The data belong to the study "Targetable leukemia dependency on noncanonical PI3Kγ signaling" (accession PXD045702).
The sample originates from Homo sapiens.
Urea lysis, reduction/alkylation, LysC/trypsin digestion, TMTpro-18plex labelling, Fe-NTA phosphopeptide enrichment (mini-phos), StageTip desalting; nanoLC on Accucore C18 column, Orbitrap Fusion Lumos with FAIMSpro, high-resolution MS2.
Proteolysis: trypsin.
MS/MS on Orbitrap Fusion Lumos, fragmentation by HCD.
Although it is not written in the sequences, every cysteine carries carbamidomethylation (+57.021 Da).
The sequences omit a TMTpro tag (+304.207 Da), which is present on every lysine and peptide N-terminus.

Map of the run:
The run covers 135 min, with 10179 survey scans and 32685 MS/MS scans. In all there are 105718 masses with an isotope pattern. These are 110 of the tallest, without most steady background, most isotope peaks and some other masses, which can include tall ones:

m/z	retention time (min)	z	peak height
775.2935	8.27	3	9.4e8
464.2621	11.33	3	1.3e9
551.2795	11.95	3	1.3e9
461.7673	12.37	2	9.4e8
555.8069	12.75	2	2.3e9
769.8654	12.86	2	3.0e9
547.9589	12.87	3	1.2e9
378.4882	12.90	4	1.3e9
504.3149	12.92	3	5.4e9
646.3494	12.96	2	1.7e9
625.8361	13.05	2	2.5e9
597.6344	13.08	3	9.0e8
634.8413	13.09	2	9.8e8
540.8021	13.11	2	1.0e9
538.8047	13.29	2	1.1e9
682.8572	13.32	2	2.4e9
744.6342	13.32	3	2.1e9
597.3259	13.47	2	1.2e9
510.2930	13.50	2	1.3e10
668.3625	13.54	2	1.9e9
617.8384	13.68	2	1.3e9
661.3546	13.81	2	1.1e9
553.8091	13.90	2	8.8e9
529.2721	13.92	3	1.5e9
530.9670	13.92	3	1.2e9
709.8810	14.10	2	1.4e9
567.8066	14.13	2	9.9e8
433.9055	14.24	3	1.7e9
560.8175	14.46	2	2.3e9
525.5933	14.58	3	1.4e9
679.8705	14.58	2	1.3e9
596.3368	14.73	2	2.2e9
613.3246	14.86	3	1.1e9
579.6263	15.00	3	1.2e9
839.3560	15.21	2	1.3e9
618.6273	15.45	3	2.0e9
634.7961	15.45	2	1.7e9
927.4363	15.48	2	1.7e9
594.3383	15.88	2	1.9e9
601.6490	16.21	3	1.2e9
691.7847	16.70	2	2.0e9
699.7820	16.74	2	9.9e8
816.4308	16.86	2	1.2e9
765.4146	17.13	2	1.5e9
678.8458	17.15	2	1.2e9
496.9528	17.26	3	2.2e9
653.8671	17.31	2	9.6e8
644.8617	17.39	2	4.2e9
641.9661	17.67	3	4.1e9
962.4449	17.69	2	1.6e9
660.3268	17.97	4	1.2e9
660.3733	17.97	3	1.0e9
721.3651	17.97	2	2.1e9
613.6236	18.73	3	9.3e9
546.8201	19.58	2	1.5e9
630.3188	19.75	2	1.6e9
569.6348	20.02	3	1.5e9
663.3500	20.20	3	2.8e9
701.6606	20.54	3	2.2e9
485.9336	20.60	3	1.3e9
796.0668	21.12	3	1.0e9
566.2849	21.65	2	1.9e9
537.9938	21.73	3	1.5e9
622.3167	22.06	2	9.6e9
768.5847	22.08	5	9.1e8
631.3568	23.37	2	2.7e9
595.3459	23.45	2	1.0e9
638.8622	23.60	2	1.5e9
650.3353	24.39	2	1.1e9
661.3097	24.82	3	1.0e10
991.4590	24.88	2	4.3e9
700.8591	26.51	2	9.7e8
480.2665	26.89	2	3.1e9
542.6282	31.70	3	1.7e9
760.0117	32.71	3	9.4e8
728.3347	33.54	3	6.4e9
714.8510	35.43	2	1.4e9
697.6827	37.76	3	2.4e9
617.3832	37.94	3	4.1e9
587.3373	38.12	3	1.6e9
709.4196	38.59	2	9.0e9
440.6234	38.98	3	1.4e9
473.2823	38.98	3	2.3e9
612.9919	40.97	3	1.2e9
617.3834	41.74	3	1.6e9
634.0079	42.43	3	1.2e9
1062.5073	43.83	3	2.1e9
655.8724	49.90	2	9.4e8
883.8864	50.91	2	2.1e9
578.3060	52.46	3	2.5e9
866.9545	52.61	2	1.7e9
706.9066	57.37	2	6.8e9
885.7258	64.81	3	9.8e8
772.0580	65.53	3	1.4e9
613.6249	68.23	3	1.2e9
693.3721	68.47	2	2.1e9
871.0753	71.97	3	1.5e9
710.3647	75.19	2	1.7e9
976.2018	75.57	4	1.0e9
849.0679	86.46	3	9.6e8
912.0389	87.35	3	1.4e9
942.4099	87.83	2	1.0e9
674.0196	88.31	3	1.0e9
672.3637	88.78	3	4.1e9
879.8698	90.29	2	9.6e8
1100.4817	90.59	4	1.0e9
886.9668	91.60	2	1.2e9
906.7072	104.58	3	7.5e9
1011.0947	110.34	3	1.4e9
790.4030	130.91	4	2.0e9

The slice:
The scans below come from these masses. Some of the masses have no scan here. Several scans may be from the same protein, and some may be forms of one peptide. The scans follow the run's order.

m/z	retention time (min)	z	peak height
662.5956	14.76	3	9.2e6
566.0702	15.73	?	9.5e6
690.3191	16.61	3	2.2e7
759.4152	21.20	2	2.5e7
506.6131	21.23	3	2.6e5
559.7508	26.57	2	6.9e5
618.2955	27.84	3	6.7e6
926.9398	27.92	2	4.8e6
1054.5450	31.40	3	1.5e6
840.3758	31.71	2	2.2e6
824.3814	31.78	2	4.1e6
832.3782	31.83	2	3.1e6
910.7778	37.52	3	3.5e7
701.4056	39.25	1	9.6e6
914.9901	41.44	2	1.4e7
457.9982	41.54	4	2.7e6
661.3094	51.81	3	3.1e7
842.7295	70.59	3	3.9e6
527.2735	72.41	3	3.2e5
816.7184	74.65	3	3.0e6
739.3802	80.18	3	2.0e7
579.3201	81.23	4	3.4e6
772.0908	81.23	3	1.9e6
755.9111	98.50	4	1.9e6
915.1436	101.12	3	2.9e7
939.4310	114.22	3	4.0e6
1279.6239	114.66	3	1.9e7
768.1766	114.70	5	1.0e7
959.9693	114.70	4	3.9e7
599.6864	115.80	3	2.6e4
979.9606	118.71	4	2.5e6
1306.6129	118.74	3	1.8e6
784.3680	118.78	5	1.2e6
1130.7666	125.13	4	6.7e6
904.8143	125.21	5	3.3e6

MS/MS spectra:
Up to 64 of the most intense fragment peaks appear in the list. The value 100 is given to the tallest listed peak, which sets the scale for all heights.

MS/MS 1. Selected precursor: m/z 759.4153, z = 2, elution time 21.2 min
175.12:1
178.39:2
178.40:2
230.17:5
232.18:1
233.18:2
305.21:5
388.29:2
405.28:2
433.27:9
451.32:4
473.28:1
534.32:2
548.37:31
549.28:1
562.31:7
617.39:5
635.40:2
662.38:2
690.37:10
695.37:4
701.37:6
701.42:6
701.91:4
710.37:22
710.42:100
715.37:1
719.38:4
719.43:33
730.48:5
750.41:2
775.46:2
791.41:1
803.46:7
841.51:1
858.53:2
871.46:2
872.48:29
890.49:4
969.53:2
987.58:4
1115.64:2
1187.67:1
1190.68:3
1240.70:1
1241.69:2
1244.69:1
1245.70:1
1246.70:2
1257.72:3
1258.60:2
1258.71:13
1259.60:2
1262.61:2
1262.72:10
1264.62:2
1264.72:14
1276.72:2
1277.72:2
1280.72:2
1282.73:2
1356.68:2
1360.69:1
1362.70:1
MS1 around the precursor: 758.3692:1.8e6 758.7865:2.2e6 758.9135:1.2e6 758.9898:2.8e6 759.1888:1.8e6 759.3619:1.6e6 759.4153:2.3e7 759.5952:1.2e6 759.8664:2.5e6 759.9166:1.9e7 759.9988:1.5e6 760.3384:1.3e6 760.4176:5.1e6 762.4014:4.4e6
Interpreted peaks: y1+ +K (451.32); y2+ +P (548.37); y3+ +S[Phospho] (715.37); b1+ +Q (433.27); b2+ +E (562.31); b3+ +Q (690.37); b4+ +L (803.46); y3-H3PO4+ (617.39); y4-H3PO4+ (730.48); y5-H3PO4+ (858.53); y6-H3PO4+ (987.58); b5-H3PO4+ (872.48); b6-H3PO4+ (969.53); a1+ (405.28); a2+ (534.32); a3+ (662.38); a4+ (775.46); precursor-H3PO4++ (710.42); precursor-H2O++ (750.41); whole tag (305.21)
Best candidate: QEQLS[Phospho]PK [confident]

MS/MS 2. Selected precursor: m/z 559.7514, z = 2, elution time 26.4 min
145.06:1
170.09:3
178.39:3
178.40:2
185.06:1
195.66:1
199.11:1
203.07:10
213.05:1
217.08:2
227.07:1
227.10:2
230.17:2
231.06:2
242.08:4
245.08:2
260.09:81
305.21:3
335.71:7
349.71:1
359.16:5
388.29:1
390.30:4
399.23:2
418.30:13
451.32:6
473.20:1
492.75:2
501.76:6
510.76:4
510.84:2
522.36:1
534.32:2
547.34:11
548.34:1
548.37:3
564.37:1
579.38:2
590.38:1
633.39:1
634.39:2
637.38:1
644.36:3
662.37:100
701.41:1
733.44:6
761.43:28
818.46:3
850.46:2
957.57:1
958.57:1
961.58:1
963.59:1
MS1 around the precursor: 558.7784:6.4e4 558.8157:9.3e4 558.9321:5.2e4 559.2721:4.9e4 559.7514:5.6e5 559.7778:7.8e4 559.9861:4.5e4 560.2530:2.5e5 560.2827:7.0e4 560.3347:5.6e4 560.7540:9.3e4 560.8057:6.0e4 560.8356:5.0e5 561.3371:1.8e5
Interpreted peaks: b1+ +I (418.30); b2+ +E (547.34); b3+ +D (662.37); b4+ +V (761.43); b5+ +G (818.46); y2-H3PO4+ (203.07); y3-H3PO4+ (260.09); y4-H3PO4+ (359.16); b3-H2O+ (644.36); a1+ (390.30); a4+ (733.44); precursor-H3PO4++ (510.76); ED-CO internal (217.08); ED-H2O internal (227.07); ED internal (245.08); whole tag (305.21)
Best candidate: IEDVGS[Phospho]D [probable]

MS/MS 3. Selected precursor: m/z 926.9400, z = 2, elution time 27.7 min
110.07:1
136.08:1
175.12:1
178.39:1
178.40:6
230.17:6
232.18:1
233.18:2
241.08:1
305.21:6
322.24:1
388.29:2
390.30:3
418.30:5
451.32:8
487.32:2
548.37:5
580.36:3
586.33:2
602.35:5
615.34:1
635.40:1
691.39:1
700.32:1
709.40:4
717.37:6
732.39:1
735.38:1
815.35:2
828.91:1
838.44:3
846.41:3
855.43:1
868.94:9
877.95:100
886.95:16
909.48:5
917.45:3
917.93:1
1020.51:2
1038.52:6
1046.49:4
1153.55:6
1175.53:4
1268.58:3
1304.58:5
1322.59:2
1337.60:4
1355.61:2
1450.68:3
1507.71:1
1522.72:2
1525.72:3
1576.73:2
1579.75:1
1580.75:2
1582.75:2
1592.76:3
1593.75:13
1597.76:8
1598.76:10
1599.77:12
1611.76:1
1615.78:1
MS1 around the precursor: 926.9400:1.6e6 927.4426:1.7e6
Interpreted peaks: y1+ +K (451.32); y2+ +E (580.36); y3+ +E (709.40); y4+ +E (838.44); y5+ +A (909.48); y6+ +E (1038.52); y7+ +D (1153.55); y8+ +D (1268.58); b1+ +I (418.30); b3+ +S[Phospho]D (700.32); b4+ +D (815.35); y3-H2O+ (691.39); y6-H2O+ (1020.51); y9-H3PO4+ (1337.60); b2-H3PO4+ (487.32); b3-H3PO4+ (602.35); b4-H3PO4+ (717.37); b5-H3PO4+ (846.41); b6-H3PO4+ (917.45); b7-H3PO4+ (1046.49); b8-H3PO4+ (1175.53); b9-H3PO4+ (1304.58); a1+ (390.30); precursor-H3PO4++ (877.95); precursor-H2O++ (917.93); whole tag (305.21)
Best candidate: IS[Phospho]DDEAEEEK [confident]

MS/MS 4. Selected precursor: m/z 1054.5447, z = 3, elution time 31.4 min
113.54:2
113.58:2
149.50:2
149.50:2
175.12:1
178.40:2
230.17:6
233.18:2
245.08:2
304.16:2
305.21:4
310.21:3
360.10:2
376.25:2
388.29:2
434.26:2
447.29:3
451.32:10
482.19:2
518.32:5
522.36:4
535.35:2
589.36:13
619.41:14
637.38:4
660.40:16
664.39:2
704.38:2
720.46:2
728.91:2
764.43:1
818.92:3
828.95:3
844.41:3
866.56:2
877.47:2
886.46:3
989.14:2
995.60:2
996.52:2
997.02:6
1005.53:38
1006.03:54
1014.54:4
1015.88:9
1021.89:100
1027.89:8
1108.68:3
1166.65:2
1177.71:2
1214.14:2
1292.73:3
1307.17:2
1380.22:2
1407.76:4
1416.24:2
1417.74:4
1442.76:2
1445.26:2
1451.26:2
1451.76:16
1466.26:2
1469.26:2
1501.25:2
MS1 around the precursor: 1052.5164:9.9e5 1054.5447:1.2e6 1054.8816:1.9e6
Interpreted peaks: y1+ +K (451.32); y3+ +GE (637.38); y4++ +K (535.35); y6++ +EE (664.39); y7++ +E (728.91); y8++ +A (764.43); y9++ +E (828.95); y10++ +D (886.46); b1+ +E (434.26); b2+ +K (866.56); b3+ +E (995.60); b4+ +I (1108.68); y10-H2O++ (877.47); b5-H3PO4+ (1177.71); b5-H3PO4++ (589.36); b6-H3PO4+ (1292.73); b7-H3PO4+ (1407.76); b7-H3PO4++ (704.38); b9-H2O++ (844.41); b13-H3PO4++ (1214.14); b15-H3PO4++ (1307.17); precursor-H3PO4+++ (1021.89); DE internal (245.08); DDE internal (360.10); whole tag (305.21)
Best candidate: EKEIS[Phospho]DDEAEEEKGEK [confident]

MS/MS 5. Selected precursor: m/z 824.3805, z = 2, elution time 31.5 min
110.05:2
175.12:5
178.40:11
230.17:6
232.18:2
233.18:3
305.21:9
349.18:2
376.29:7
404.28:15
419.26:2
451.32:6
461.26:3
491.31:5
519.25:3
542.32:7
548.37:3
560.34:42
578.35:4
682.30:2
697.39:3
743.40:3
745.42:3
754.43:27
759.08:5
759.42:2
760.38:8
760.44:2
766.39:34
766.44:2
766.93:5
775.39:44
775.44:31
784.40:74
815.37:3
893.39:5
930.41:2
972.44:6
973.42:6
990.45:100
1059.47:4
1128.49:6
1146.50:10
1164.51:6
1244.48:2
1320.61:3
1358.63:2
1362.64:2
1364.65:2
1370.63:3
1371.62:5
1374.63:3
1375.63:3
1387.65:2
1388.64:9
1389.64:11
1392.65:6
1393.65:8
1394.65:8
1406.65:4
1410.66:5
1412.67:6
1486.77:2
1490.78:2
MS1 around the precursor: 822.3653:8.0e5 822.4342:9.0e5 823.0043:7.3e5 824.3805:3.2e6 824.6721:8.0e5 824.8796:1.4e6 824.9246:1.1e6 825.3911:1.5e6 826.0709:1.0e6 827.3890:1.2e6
Interpreted peaks: y1+ +R (175.12); y3+ +SS (349.18); y6+ +AMM (682.30); y8+ +PN (893.39); y9+ +P (990.45); y11+ +SS[Phospho] (1244.48); b1+ +V (404.28); b2+ +S (491.31); y9-H2O+ (972.44); y9-NH3+ (973.42); y10-H3PO4+ (1059.47); y11-H3PO4+ (1146.50); b3-H3PO4+ (560.34); a1+ (376.29); precursor-H3PO4++ (775.39); precursor-H2O++ (815.37); whole tag (305.21)
Best candidate: VSS[Phospho]PPNAMMSSR [confident]

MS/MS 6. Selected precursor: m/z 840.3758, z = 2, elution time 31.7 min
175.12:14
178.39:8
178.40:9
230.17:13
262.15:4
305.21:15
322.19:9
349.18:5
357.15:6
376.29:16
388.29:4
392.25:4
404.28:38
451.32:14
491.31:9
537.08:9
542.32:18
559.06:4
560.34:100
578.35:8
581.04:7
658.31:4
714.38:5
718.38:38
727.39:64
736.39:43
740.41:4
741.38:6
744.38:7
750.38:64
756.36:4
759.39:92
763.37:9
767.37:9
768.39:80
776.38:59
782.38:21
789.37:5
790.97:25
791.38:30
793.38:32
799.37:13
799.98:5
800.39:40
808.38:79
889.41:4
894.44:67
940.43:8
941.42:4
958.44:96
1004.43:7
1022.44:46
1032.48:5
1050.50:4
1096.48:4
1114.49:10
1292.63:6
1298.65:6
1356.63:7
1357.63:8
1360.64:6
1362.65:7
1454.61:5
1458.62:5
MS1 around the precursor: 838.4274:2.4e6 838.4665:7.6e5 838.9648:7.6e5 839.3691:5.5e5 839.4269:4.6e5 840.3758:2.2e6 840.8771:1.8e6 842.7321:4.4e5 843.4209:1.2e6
Against scan 5, this peptide measures about 31.99 Da heavier. The peaks in common include that scan's b1+, b2+, y1+ and y3+. Shifted by that mass: that scan's y9+ to 1022.44.
Interpreted peaks: y1+ +R (175.12); y2+ +S (262.15); y3+ +S (349.18); y9+ (1022.44); b1+ +V (404.28); b2+ +S (491.31); b3+ +S[Phospho] (658.31); y9-CH4SO+ (958.44); y9-H2O+ (1004.43); b3-H3PO4+ (560.34); a1+ (376.29); precursor-H3PO4++ (791.38); precursor-CH4SO++ (808.38); whole tag (305.21)
Best candidate: VSS[Phospho]PPNAM[Oxidation]M[Oxidation]SSR [confident]

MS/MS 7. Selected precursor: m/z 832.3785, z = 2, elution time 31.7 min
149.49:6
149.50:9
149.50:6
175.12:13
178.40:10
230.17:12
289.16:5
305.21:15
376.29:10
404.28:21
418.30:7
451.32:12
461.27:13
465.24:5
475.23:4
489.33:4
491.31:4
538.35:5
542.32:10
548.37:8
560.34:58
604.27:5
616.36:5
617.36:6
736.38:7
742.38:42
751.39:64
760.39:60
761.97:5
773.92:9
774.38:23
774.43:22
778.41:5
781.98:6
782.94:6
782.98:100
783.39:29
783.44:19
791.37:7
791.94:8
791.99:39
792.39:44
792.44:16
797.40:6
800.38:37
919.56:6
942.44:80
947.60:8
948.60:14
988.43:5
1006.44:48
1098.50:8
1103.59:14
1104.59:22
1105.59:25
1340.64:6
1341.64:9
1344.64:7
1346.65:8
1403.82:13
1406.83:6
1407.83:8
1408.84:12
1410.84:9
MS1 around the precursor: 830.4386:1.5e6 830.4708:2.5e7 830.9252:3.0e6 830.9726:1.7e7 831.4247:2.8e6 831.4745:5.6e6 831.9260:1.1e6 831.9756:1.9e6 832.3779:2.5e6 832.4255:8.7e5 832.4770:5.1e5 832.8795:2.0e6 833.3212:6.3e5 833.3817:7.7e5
Interpreted peaks: y1+ +R (175.12); y9+ (1006.44); b1+ +V (404.28); b2+ +S (491.31); y9-CH4SO+ (942.44); y9-H2O+ (988.43); b3-H3PO4+ (560.34); a1+ (376.29); precursor-H3PO4++ (783.39); precursor-CH4SO++ (800.38); whole tag (305.21)
Best candidate: VSS[Phospho]PPNAM[Oxidation]MSSR [possible] or VSS[Phospho]PPNAMM[Oxidation]SSR [possible]

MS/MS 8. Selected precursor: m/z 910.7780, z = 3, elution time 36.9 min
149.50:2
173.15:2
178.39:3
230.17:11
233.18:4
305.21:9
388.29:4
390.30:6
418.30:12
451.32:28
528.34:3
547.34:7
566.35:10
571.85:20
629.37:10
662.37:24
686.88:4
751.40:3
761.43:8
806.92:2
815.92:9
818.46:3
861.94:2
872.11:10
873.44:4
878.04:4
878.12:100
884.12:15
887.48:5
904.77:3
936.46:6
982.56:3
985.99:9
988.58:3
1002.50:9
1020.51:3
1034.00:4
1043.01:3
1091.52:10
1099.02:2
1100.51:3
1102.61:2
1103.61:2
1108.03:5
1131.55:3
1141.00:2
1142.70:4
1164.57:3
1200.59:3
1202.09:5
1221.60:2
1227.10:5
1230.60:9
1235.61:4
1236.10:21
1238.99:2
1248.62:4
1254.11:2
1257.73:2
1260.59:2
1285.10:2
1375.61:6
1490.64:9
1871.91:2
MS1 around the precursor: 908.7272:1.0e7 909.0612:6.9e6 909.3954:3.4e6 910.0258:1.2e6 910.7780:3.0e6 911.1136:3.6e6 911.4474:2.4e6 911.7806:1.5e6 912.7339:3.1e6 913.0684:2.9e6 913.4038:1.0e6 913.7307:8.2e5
Relative to scan 2, this peptide measures about 1611.82 Da heavier. Shared peaks include scan 2's b1+, b2+, b3+, b4+ and b5+.
Interpreted peaks: y1+ +K (451.32); y2+ +D (566.35); y4++ +GK (528.34); y5+ +S (1142.70); y5++ (571.85); y6+ +D (1257.73); y6++ (629.37); y7++ +D (686.88); y8++ +E (751.40); y9++ +E (815.92); y10++ +D (873.44); b1+ +I (418.30); b2+ +E (547.34); b3+ +D (662.37); b4+ +V (761.43); b5+ +G (818.46); y9-H2O++ (806.92); y12-H3PO4+ (1871.91); y12-H3PO4++ (936.46); y13-H3PO4++ (985.99); y15-H3PO4++ (1108.03); b6-H3PO4+ (887.48); b7-H3PO4+ (1002.50); b8-H3PO4+ (1131.55); b9-H3PO4+ (1260.59); b10-H3PO4+ (1375.61); b11-H3PO4+ (1490.64); b14-H3PO4++ (1034.00); b15-H3PO4++ (1091.52); a1+ (390.30); precursor-H3PO4+++ (878.12); precursor-H2O+++ (904.77); whole tag (305.21)
Best candidate: IEDVGS[Phospho]DEEDDSGKDK [confident]

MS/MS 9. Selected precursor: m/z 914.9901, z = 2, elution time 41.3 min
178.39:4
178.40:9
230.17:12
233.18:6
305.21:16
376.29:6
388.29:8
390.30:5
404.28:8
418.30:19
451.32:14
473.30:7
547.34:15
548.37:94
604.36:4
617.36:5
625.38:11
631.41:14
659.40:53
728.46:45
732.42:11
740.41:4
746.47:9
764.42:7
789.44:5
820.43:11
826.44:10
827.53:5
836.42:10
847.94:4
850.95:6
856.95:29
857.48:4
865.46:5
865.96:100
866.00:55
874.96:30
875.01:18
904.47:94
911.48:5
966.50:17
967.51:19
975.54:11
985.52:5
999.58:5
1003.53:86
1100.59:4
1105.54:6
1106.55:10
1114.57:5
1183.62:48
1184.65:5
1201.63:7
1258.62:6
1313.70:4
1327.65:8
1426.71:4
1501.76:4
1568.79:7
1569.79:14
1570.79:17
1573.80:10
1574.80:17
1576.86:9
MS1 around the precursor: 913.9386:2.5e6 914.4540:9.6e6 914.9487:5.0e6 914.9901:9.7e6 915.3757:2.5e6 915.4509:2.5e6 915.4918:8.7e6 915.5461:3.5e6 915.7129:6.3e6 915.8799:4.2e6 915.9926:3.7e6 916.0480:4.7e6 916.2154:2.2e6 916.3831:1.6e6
Interpreted peaks: y1+ +K (451.32); y2+ +P (548.37); y4+ +PT[Phospho] (826.44); b1+ +L (418.30); b2+ +E (547.34); b3+ +G (604.36); b4+ +Q (732.42); b5+ +G (789.44); b6+ +D (904.47); b7+ +V (1003.53); b8+ +P (1100.59); y3-H3PO4+ (631.41); y4-H3PO4+ (728.46); y5-H3PO4+ (827.53); y7-H3PO4+ (999.58); y9-H3PO4+ (1184.65); y10-H3PO4+ (1313.70); b7-H2O+ (985.52); b9-H3PO4+ (1183.62); a1+ (390.30); a7+ (975.54); precursor-H3PO4++ (866.00); whole tag (305.21)
Best candidate: LEGQGDVPT[Phospho]PK [confident]

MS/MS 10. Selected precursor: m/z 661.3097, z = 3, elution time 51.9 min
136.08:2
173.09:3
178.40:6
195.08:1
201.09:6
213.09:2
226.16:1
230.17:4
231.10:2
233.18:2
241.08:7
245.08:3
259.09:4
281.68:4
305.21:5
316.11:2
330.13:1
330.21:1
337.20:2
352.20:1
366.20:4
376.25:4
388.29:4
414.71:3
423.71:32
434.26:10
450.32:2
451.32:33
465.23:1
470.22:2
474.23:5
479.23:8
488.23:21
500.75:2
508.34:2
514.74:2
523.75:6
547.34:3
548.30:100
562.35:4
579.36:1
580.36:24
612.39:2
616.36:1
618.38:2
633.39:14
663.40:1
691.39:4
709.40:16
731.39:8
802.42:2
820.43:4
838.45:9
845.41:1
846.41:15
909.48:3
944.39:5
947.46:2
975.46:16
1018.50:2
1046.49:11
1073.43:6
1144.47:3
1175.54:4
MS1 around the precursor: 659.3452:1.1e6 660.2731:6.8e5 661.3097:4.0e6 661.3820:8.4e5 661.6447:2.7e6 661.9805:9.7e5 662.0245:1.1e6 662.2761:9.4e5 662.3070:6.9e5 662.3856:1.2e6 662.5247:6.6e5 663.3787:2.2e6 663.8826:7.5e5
Relative to scan 3, this peptide measures about 129.04 Da heavier. Shared peaks include that scan's y1+, y2+, y3+, y4+ and y5+. Moved by the same mass: that scan's b1+ to 547.34 (b2+ here), b4+ to 944.39 (b5+ here).
Interpreted peaks: y1+ +K (451.32); y1++ (226.16); y2+ +E (580.36); y3+ +E (709.40); y4+ +E (838.45); y5+ +A (909.48); b1+ +E (434.26); b2+ +I (547.34); b5+ +S[Phospho]DD (944.39); b6+ +E (1073.43); b7+ +A (1144.47); y2-H2O+ (562.35); y2-H2O++ (281.68); y3-H2O+ (691.39); y4-H2O+ (820.43); b3-H3PO4+ (616.36); b4-H3PO4+ (731.39); b5-H3PO4+ (846.41); b6-H3PO4+ (975.46); b7-H3PO4+ (1046.49); b8-H3PO4+ (1175.54); EA-CO internal (173.09); EA internal (201.09); EE-CO internal (231.10); EE-H2O internal (241.08); DE internal (245.08); EE internal (259.09); DEA internal (316.11); EAE internal (330.13); whole tag (305.21)
Best candidate: EIS[Phospho]DDEAEEEK [confident]

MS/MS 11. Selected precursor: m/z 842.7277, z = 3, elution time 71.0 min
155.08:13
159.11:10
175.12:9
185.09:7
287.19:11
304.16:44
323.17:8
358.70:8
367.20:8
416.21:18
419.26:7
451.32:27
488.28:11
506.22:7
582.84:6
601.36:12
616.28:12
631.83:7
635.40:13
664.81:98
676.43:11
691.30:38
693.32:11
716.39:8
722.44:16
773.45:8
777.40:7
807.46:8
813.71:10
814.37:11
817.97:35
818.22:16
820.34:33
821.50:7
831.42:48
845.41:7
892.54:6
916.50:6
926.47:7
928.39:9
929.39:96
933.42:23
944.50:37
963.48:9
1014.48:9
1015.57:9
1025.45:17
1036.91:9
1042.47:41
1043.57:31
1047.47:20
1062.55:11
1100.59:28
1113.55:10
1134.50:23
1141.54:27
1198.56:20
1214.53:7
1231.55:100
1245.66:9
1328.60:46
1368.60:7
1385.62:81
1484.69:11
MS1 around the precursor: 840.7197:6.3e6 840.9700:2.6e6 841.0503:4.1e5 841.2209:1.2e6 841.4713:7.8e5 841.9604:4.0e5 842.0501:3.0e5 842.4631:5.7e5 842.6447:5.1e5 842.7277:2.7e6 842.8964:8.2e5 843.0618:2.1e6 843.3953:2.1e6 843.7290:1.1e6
Interpreted peaks: y1+ +R (175.12); y2+ +E (304.16); y4+ +SD (506.22); y6+ +GQ (691.30); y7+ +E (820.34); y8+ +L (933.42); y9+ +N (1047.47); y10+ +S (1134.50); y11+ +P (1231.55); y11++ (616.28); y12+ +P (1328.60); y12++ (664.81); y13+ +G (1385.62); y13++ (693.32); y14+ +V (1484.69); b1+ +N (419.26); b4+ +S[Phospho]LD (814.37); b5+ +D (929.39); b6+ +L (1042.47); b7+ +V (1141.54); b8+ +G (1198.56); y11-NH3+ (1214.53); y13-NH3+ (1368.60); b2-H3PO4+ (488.28); b3-H3PO4+ (601.36); b4-H3PO4+ (716.39); b5-H3PO4+ (831.42); b6-H3PO4+ (944.50); b6-NH3+ (1025.45); b7-H3PO4+ (1043.57); b8-H3PO4+ (1100.59); a6+ (1014.48); a7+ (1113.55); GP internal (155.08); PS internal (185.09)
Best candidate: NS[Phospho]LDDLVGPPSNLEGQSDER [confident]

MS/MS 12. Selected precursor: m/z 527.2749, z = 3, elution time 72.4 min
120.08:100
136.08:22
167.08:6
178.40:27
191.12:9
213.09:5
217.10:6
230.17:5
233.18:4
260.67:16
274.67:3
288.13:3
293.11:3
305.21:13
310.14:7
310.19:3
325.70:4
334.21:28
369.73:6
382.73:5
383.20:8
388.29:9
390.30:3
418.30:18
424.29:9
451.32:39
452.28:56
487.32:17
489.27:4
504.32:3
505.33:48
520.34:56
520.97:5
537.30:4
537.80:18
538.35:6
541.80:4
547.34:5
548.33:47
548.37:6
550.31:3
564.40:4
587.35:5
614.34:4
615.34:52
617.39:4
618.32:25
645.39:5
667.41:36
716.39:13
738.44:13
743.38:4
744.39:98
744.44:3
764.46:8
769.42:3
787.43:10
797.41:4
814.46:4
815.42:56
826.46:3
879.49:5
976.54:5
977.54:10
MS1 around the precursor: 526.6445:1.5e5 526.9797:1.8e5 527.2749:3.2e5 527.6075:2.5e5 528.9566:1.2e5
Interpreted peaks: y1+ +K (451.32); y2+ +S[Phospho] (618.32); y3++ +F (383.20); b1+ +F (452.28); b2+ +Y (615.34); b3+ +E (744.39); b4+ +A (815.42); y2-H3PO4+ (520.34); y2-H3PO4++ (260.67); y3-H3PO4+ (667.41); y3-H3PO4++ (334.21); y4-H3PO4+ (738.44); y4-H3PO4++ (369.73); b4-H2O+ (797.41); a1+ (424.29); a2+ (587.35); a3+ (716.39); a4+ (787.43); YE internal (293.11); imm(F) (120.08); imm(Y) (136.08); whole tag (305.21)
Best candidate: FYEAFS[Phospho]K [confident]

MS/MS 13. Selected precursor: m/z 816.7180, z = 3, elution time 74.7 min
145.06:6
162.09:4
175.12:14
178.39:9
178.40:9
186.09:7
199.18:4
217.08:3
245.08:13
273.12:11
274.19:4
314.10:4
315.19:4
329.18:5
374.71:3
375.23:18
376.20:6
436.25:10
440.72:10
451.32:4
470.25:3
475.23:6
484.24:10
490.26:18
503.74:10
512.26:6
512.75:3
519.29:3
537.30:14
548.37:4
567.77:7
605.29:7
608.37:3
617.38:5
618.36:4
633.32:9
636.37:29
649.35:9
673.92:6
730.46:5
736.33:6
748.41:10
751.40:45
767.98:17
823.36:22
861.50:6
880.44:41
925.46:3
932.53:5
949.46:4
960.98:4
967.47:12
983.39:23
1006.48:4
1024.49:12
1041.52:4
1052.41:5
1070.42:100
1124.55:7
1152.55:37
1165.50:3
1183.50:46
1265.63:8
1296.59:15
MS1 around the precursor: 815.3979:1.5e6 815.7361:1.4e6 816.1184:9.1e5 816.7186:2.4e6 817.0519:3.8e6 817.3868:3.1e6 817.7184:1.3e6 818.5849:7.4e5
Interpreted peaks: y1+ +R (175.12); y2+ +V (274.19); y3+ +T (375.23); y4+ +D (490.26); y5+ +D (605.29); y6+ +M (736.33); y7+ +S (823.36); y8+ +C (983.39); y9+ +S (1070.42); y10+ +I (1183.50); y11+ +L (1296.59); b1+ +M (436.25); b2+ +T (537.30); b3+ +V (636.37); b4+ +D (751.40); b5+ +E (880.44); b6+ +S (967.47); b7+ +G (1024.49); b8+ +Q (1152.55); b9+ +L (1265.63); y9-H2O+ (1052.41); y10-H2O+ (1165.50); b2-H2O+ (519.29); b3-H2O+ (618.36); b6-H2O+ (949.46); b7-H2O+ (1006.48); a3+ (608.37); a8+ (1124.55); SG internal (145.06); GQ internal (186.09); ES internal (217.08); DE internal (245.08); SGQ internal (273.12)
Best candidate: MTVDESGQLISCSMDDTVR [confident]

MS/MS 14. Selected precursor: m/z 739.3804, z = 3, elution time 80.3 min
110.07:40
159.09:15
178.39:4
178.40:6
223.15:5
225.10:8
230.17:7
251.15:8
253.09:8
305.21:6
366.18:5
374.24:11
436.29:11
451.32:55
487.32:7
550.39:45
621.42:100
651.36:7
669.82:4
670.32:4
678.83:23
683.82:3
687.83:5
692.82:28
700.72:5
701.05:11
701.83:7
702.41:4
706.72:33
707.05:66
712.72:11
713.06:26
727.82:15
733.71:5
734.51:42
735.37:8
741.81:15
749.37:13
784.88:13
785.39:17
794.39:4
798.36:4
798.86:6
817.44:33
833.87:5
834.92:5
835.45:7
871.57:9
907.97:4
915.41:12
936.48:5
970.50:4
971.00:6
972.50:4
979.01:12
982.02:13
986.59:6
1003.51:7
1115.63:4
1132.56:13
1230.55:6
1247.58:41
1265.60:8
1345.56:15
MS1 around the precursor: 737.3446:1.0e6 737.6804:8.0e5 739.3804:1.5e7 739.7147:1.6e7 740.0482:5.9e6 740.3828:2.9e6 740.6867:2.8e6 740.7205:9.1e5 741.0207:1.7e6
Interpreted peaks: y1+ +K (451.32); y2+ +V (550.39); y3+ +A (621.42); y4+ +L (734.51); y5+ +H (871.57); y5++ (436.29); y6+ +D (986.59); y7+ +E (1115.63); y8++ +W (651.36); b5+ (915.41); b8+ +WED (1345.56); b9++ +H (741.81); b10++ +L (798.36); b11++ +A (833.87); b2-H3PO4+ (487.32); b4-H3PO4+ (702.41); b5-H3PO4+ (817.44); b6-H3PO4+ (1003.51); b7-H3PO4+ (1132.56); b8-H3PO4+ (1247.58); b9-H3PO4++ (692.82); b10-H3PO4++ (749.37); b11-H3PO4++ (784.88); precursor-H3PO4+++ (706.72); precursor-NH3+++ (733.71); HL-CO internal (223.15); DH-CO internal (225.10); HL internal (251.15); DH internal (253.09); DHL internal (366.18); imm(H) (110.07); imm(W) (159.09); whole tag (305.21); precursor-H3PO4+++ isotope (707.05); b11-H3PO4++ isotope (785.39); b10++ isotope (798.86)
Best candidate: S[Phospho]LTNDWEDHLAVK [confident]

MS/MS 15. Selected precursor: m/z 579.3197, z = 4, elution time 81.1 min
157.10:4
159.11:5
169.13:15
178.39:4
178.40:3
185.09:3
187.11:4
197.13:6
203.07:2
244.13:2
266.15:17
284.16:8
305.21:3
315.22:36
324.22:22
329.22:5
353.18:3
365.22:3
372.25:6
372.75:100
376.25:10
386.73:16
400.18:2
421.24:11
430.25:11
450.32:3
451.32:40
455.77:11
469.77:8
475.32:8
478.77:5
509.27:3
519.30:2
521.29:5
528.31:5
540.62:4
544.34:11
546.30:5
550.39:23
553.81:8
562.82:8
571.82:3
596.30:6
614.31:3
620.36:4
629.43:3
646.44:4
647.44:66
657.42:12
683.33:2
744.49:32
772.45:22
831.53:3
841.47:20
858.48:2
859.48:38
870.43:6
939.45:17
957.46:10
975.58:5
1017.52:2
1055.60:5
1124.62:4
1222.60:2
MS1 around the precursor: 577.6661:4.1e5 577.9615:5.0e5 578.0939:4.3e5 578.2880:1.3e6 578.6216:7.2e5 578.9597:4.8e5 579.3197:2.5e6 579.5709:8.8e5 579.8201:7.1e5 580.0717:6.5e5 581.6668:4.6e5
Interpreted peaks: y1+ +K (451.32); y2+ +V (550.39); y3+ +P (647.44); y3++ (324.22); y4+ +P (744.49); y4++ (372.75); y5+ +S (831.53); y7+ +GS (975.58); b1+ +A (376.25); b2+ +V (475.32); b5+ +S[Phospho]LD (870.43); b6+ +S (957.46); y3-H2O+ (629.43); b3-H3PO4+ (544.34); b4-H3PO4+ (657.42); b5-H3PO4+ (772.45); b6-H3PO4+ (859.48); b6-H2O+ (939.45); b8-H3PO4+ (1055.60); b9-H2O+ (1222.60); VG internal (157.10); VS-CO internal (159.11); PV-CO internal (169.13); SP internal (185.09); VS internal (187.11); PV internal (197.13); DS internal (203.07); SVG internal (244.13); SPV-H2O internal (266.15); SPV internal (284.16); whole tag (305.21)
Best candidate: AVS[Phospho]LDSPVSVGSSPPVK [confident]

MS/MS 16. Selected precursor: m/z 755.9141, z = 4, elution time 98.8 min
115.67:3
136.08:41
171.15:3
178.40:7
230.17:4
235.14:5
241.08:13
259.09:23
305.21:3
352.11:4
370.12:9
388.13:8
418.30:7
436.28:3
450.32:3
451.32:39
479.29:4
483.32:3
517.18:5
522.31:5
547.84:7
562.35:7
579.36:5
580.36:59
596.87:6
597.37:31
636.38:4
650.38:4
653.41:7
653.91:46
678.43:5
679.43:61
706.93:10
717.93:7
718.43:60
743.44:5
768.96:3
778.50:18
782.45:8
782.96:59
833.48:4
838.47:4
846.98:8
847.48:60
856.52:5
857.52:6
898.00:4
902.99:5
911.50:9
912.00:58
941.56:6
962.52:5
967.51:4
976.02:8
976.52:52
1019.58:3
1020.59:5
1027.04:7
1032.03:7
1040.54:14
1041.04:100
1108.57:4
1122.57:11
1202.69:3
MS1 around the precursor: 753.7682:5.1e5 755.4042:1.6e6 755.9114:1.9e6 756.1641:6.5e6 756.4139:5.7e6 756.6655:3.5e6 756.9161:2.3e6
Interpreted peaks: none
Best candidate: unidentified

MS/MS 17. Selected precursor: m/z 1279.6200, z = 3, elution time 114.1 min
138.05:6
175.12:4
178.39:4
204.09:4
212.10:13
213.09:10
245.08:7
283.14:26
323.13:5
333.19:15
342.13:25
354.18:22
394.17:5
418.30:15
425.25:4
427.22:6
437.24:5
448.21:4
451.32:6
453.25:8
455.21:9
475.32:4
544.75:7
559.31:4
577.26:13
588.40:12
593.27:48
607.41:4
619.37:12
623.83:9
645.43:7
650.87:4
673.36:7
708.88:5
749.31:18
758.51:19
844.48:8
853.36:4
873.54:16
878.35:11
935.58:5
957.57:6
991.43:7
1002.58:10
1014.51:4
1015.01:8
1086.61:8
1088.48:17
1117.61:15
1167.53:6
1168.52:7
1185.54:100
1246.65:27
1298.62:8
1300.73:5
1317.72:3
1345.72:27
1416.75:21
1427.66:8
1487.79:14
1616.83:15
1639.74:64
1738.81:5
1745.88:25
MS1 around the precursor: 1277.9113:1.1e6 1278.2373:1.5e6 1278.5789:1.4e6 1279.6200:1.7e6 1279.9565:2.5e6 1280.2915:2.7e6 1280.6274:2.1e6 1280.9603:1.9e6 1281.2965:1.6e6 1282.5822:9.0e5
Interpreted peaks: y1+ +R (175.12); y3+ +AS (333.19); y4+ +D (448.21); y5+ +E (577.26); y7+ +GD (749.31); y8+ +E (878.35); y9+ +L (991.43); y10+ +P (1088.48); y10++ (544.75); y11+ +P (1185.54); y11++ (593.27); y12+ +I (1298.62); y13+ +E (1427.66); y15+ +PD (1639.74); y16+ +V (1738.81); b1+ +L (418.30); b2+ +G (475.32); b3+ +L (588.40); b4+ +G (645.43); b5+ +I (758.51); b6+ +D (873.54); b7+ +E (1002.58); b8+ +D (1117.61); b9+ +E (1246.65); b10+ +V (1345.72); b11+ +A (1416.75); b12+ +A (1487.79); b13+ +E (1616.83); b14+ +E (1745.88); y11-H2O+ (1167.53); y11-NH3+ (1168.52); a10+ (1317.72); PN internal (212.10); PD internal (213.09); DE internal (245.08); PNA internal (283.14); PDE internal (342.13); PNAA internal (354.18); EIPP internal (437.24); PNAAV internal (453.25); PDEI internal (455.21)
Best candidate: LGLGIDEDEVAAEEPNAAVPDEIPPLEGDEDASR [confident]

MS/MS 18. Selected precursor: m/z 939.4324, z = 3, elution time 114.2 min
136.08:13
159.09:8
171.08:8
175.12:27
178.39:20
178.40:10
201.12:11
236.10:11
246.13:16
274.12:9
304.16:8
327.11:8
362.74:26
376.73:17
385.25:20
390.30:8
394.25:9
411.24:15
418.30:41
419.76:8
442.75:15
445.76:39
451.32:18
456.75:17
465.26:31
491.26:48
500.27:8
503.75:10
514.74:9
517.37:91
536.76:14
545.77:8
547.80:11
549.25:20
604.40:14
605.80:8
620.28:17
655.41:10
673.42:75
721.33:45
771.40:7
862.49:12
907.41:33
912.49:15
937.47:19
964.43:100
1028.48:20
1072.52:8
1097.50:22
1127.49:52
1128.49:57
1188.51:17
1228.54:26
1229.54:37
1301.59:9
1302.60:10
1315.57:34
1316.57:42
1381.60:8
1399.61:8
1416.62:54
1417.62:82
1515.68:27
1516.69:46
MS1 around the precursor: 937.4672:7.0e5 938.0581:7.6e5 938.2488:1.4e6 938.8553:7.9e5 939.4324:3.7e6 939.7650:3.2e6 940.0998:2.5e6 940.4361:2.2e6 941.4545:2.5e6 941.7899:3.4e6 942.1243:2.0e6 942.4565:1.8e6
Interpreted peaks: y1+ +R (175.12); y2+ +E (304.16); y4+ +NM (549.25); y5+ +A (620.28); y6+ +T (721.33); y7+ +W (907.41); y8+ +G (964.43); y9+ +Y (1127.49); y10+ +T (1228.54); y11+ +S (1315.57); y12+ +T (1416.62); y13+ +V (1515.68); b1+ +L (418.30); b2+ +V (517.37); b3+ +S (604.40); b4+ +S[Phospho] (771.40); b6+ +PC (1028.48); b7+ +C (1188.51); b8+ +I (1301.59); b4-H3PO4+ (673.42); a1+ (390.30); VT internal (201.12); CI-CO internal (246.13); CI internal (274.12); imm(Y) (136.08); imm(W) (159.09); y9+ isotope (1128.49); y10+ isotope (1229.54); b8+ isotope (1302.60); y11+ isotope (1316.57); y12+ isotope (1417.62); y13+ isotope (1516.69)
Best candidate: LVSS[Phospho]PCCIVTSTYGWTANMER [confident]

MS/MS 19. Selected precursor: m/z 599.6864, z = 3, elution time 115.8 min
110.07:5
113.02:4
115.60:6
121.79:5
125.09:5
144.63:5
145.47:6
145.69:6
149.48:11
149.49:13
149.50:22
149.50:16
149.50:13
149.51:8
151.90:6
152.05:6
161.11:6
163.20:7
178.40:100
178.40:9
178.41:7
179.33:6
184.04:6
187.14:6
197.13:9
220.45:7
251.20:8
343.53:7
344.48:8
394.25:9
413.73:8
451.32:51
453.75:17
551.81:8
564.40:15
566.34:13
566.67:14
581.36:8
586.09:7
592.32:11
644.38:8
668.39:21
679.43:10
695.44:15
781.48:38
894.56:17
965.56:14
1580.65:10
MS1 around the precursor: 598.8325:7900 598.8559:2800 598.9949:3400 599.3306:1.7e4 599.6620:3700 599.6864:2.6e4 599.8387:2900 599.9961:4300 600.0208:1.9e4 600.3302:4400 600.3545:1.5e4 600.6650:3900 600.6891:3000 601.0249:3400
Interpreted peaks: y1+ +K (451.32); y2+ +L (564.40); b2+ +LY (581.36); b3+ +S (668.39); b4+ +I (781.48); b5+ +L (894.56)
Best candidate: LYSILGT[Phospho]TLK [possible] or LYSILGTT[Phospho]LK [possible]

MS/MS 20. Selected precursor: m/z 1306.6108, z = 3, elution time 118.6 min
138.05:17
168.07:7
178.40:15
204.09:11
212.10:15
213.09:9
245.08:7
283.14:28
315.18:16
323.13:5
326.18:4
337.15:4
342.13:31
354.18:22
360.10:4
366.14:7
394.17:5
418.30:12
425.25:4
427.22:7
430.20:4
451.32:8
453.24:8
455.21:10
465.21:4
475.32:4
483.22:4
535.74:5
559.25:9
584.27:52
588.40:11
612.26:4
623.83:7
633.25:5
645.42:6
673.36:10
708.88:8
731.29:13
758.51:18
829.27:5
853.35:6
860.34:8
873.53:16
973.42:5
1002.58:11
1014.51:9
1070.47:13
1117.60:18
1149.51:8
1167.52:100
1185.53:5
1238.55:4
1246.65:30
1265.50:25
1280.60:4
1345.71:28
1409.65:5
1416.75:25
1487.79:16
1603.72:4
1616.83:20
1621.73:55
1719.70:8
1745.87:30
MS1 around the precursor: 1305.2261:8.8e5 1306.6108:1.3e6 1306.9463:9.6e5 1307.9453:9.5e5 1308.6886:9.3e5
Interpreted peaks: y7+ (829.27); y11+ (1265.50); y11++ (633.25); y15+ (1719.70); b1+ +L (418.30); b2+ +G (475.32); b3+ +L (588.40); b4+ +G (645.42); b5+ +I (758.51); b6+ +D (873.53); b7+ +E (1002.58); b8+ +D (1117.60); b9+ +E (1246.65); b10+ +V (1345.71); b11+ +A (1416.75); b12+ +A (1487.79); b13+ +E (1616.83); b14+ +E (1745.87); y3-H3PO4+ (315.18); y4-H3PO4+ (430.20); y5-H3PO4+ (559.25); y7-H3PO4+ (731.29); y8-H3PO4+ (860.34); y9-H3PO4+ (973.42); y10-H3PO4+ (1070.47); y10-H3PO4++ (535.74); y11-H3PO4+ (1167.52); y11-H3PO4++ (584.27); y12-H3PO4+ (1280.60); y13-H3PO4+ (1409.65); y15-H3PO4+ (1621.73); PN internal (212.10); PD internal (213.09); DE internal (245.08); PNA internal (283.14); PDE internal (342.13); PNAA internal (354.18); DED internal (360.10); PNAAV internal (453.24); PDEI internal (455.21)
Best candidate: LGLGIDEDEVAAEEPNAAVPDEIPPLEGDEDAS[Phospho]R as its M+1 isotope [confident]

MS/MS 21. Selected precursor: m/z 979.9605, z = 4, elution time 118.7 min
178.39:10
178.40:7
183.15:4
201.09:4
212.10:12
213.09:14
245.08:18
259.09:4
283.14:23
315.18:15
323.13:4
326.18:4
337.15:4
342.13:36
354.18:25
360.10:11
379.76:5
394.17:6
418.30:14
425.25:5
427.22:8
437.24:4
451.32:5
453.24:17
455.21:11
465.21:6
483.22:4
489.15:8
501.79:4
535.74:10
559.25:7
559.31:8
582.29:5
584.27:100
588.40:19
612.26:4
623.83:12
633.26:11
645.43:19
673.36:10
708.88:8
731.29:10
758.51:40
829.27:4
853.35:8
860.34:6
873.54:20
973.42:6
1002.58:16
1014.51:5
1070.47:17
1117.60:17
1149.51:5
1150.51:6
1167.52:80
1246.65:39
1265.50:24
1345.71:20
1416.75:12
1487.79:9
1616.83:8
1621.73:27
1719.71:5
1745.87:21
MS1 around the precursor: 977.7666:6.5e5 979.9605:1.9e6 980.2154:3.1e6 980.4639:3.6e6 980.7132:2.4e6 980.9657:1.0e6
Against scan 17, the neutral mass is about 79.97 Da heavier. Recurring here: scan 17's b7+, b8+, b9+, b10+, b11+, b12+, b13+ and b14+. Moved by the same mass, divided by the ion's charge: that scan's y7+ to 829.27, y11+ to 1265.50, y11++ to 633.26, y15+ to 1719.71.
Interpreted peaks: y7+ (829.27); y11+ (1265.50); y11++ (633.26); y15+ (1719.71); b1+ +L (418.30); b3+ +GL (588.40); b4+ +G (645.43); b5+ +I (758.51); b6+ +D (873.54); b7+ +E (1002.58); b8+ +D (1117.60); b9+ +E (1246.65); b10+ +V (1345.71); b11+ +A (1416.75); b12+ +A (1487.79); b13+ +E (1616.83); b14+ +E (1745.87); y3-H3PO4+ (315.18); y5-H3PO4+ (559.25); y7-H3PO4+ (731.29); y8-H3PO4+ (860.34); y9-H3PO4+ (973.42); y10-H3PO4+ (1070.47); y10-H3PO4++ (535.74); y11-H3PO4+ (1167.52); y11-H3PO4++ (584.27); y15-H3PO4+ (1621.73); AE internal (201.09); PN internal (212.10); PD internal (213.09); DE internal (245.08); EE internal (259.09); PNA internal (283.14); PDE internal (342.13); PNAA internal (354.18); DED internal (360.10); EIPP internal (437.24); PNAAV internal (453.24); PDEI internal (455.21); DEDE internal (489.15)
Best candidate: LGLGIDEDEVAAEEPNAAVPDEIPPLEGDEDAS[Phospho]R [confident]

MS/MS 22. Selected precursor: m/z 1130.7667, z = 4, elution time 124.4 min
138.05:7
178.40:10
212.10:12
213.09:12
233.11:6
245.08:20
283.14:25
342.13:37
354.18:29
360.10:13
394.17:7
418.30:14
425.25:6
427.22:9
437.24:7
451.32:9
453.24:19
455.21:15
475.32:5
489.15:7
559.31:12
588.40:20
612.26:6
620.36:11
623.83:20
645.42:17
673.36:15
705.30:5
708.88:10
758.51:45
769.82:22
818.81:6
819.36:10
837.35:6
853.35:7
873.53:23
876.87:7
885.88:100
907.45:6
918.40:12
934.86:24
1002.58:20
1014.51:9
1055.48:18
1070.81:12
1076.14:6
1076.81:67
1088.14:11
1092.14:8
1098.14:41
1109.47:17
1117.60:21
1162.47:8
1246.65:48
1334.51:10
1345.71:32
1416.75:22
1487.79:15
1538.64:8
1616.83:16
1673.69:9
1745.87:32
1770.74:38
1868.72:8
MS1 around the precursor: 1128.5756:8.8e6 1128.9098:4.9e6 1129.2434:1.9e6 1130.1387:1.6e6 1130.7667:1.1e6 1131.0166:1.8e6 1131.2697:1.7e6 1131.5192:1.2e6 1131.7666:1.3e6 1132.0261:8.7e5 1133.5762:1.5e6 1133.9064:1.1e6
Against scan 21, the neutral mass is about 603.22 Da heavier. The peaks in common include scan 21's b7+, b8+, b9+, b10+, b11+, b12+, b13+ and b14+. Shifted by that mass, divided by the ion's charge: scan 21's y11+ to 1868.72 (y16+ here), y11++ to 934.86 (y16++ here).
Interpreted peaks: y2+ +VD (233.11); y16+ (1868.72); y16++ (934.86); b1+ +L (418.30); b2+ +G (475.32); b3+ +L (588.40); b4+ +G (645.42); b5+ +I (758.51); b6+ +D (873.53); b7+ +E (1002.58); b8+ +D (1117.60); b9+ +E (1246.65); b10+ +V (1345.71); b11+ +A (1416.75); b12+ +A (1487.79); b13+ +E (1616.83); b14+ +E (1745.87); y8-H3PO4+ (918.40); y10-H3PO4+ (1162.47); y12-H3PO4+ (1334.51); y15-H3PO4+ (1673.69); y15-H3PO4++ (837.35); y16-H3PO4+ (1770.74); y16-H3PO4++ (885.88); PN internal (212.10); PD internal (213.09); DE internal (245.08); PNA internal (283.14); PDE internal (342.13); PNAA internal (354.18); DED internal (360.10); EIPP internal (437.24); PNAAV internal (453.24); PDEI internal (455.21); DEDE internal (489.15)
Best candidate: LGLGIDEDEVAAEEPNAAVPDEIPPLEGDEDAS[Phospho]RMEEVD [confident]

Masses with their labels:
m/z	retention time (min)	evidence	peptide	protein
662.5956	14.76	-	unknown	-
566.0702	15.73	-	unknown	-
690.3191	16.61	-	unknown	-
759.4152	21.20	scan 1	QEQLS[Phospho]PK	NCOA3
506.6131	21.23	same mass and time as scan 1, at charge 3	QEQLS[Phospho]PK	NCOA3
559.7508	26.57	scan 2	IEDVGS[Phospho]D	HSP90AB1 (or a close relative)
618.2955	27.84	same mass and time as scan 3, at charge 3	IS[Phospho]DDEAEEEK	HSP90AB1 (or a close relative)
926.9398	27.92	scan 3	IS[Phospho]DDEAEEEK	HSP90AB1 (or a close relative)
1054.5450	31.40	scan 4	EKEIS[Phospho]DDEAEEEKGEK	HSP90AB1
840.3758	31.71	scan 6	VSS[Phospho]PPNAM[Oxidation]M[Oxidation]SSR	NCOA3
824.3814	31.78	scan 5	VSS[Phospho]PPNAMMSSR	NCOA3
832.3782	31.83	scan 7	VSS[Phospho]PPNAM[Oxidation]MSSR (site uncertain)	NCOA3
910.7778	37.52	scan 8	IEDVGS[Phospho]DEEDDSGKDK	HSP90AB1 (or a close relative)
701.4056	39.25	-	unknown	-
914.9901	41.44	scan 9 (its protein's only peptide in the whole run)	LEGQGDVPT[Phospho]PK	SUGT1 (rests on one peptide)
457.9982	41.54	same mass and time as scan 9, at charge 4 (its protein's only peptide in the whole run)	LEGQGDVPT[Phospho]PK	SUGT1 (rests on one peptide)
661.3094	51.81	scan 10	EIS[Phospho]DDEAEEEK	HSP90AB1 (or a close relative)
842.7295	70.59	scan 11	NS[Phospho]LDDLVGPPSNLEGQSDER	NCOA3
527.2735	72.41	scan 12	FYEAFS[Phospho]K	HSP90AB1
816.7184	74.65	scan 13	MTVDESGQLISCSMDDTVR	WDR1
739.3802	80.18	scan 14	S[Phospho]LTNDWEDHLAVK	HSP90AB1 (or a close relative)
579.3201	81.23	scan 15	AVS[Phospho]LDSPVSVGSSPPVK	NCOA3
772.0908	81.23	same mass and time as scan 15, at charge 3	AVS[Phospho]LDSPVSVGSSPPVK	NCOA3
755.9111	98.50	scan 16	unknown	-
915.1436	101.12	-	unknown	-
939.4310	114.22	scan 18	LVSS[Phospho]PCCIVTSTYGWTANMER	HSP90AB1
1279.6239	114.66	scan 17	LGLGIDEDEVAAEEPNAAVPDEIPPLEGDEDASR	HSP90AB1
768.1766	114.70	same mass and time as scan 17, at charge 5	LGLGIDEDEVAAEEPNAAVPDEIPPLEGDEDASR	HSP90AB1
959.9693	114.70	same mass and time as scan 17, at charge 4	LGLGIDEDEVAAEEPNAAVPDEIPPLEGDEDASR	HSP90AB1
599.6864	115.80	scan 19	LYSILGT[Phospho]TLK (site uncertain)	WDR1
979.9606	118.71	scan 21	LGLGIDEDEVAAEEPNAAVPDEIPPLEGDEDAS[Phospho]R	HSP90AB1
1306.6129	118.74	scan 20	LGLGIDEDEVAAEEPNAAVPDEIPPLEGDEDAS[Phospho]R as its M+1 isotope	HSP90AB1
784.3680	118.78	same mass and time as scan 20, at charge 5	LGLGIDEDEVAAEEPNAAVPDEIPPLEGDEDAS[Phospho]R as its M+1 isotope	HSP90AB1
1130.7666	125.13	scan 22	LGLGIDEDEVAAEEPNAAVPDEIPPLEGDEDAS[Phospho]RMEEVD	HSP90AB1
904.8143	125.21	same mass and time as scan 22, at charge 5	LGLGIDEDEVAAEEPNAAVPDEIPPLEGDEDAS[Phospho]RMEEVD	HSP90AB1

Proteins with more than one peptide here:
- Scans 1, 5, 6, 7, 11 and 15: 4 peptides of Nuclear receptor coactivator 3 (NCOA3, Q9Y6Q9). These scans cover residues 724-730, 855-871, 1032-1051 and 1328-1339 of its 1424 residues.
- Scans 2, 3, 4, 8, 10, 12, 14, 17, 18, 20, 21 and 22: 10 peptides of Heat shock protein HSP 90-beta (HSP90AB1, P08238). These scans cover residues 222-237, 250-265, 307-319, 429-435, 584-604 and 686-724 of its 724 residues. 5 of the peptides could also come from a close relative.
- Scans 13 and 19: 2 peptides of WD repeat-containing protein 1 (WDR1, O75083). These scans cover residues 371-389 and 471-480 of its 606 residues.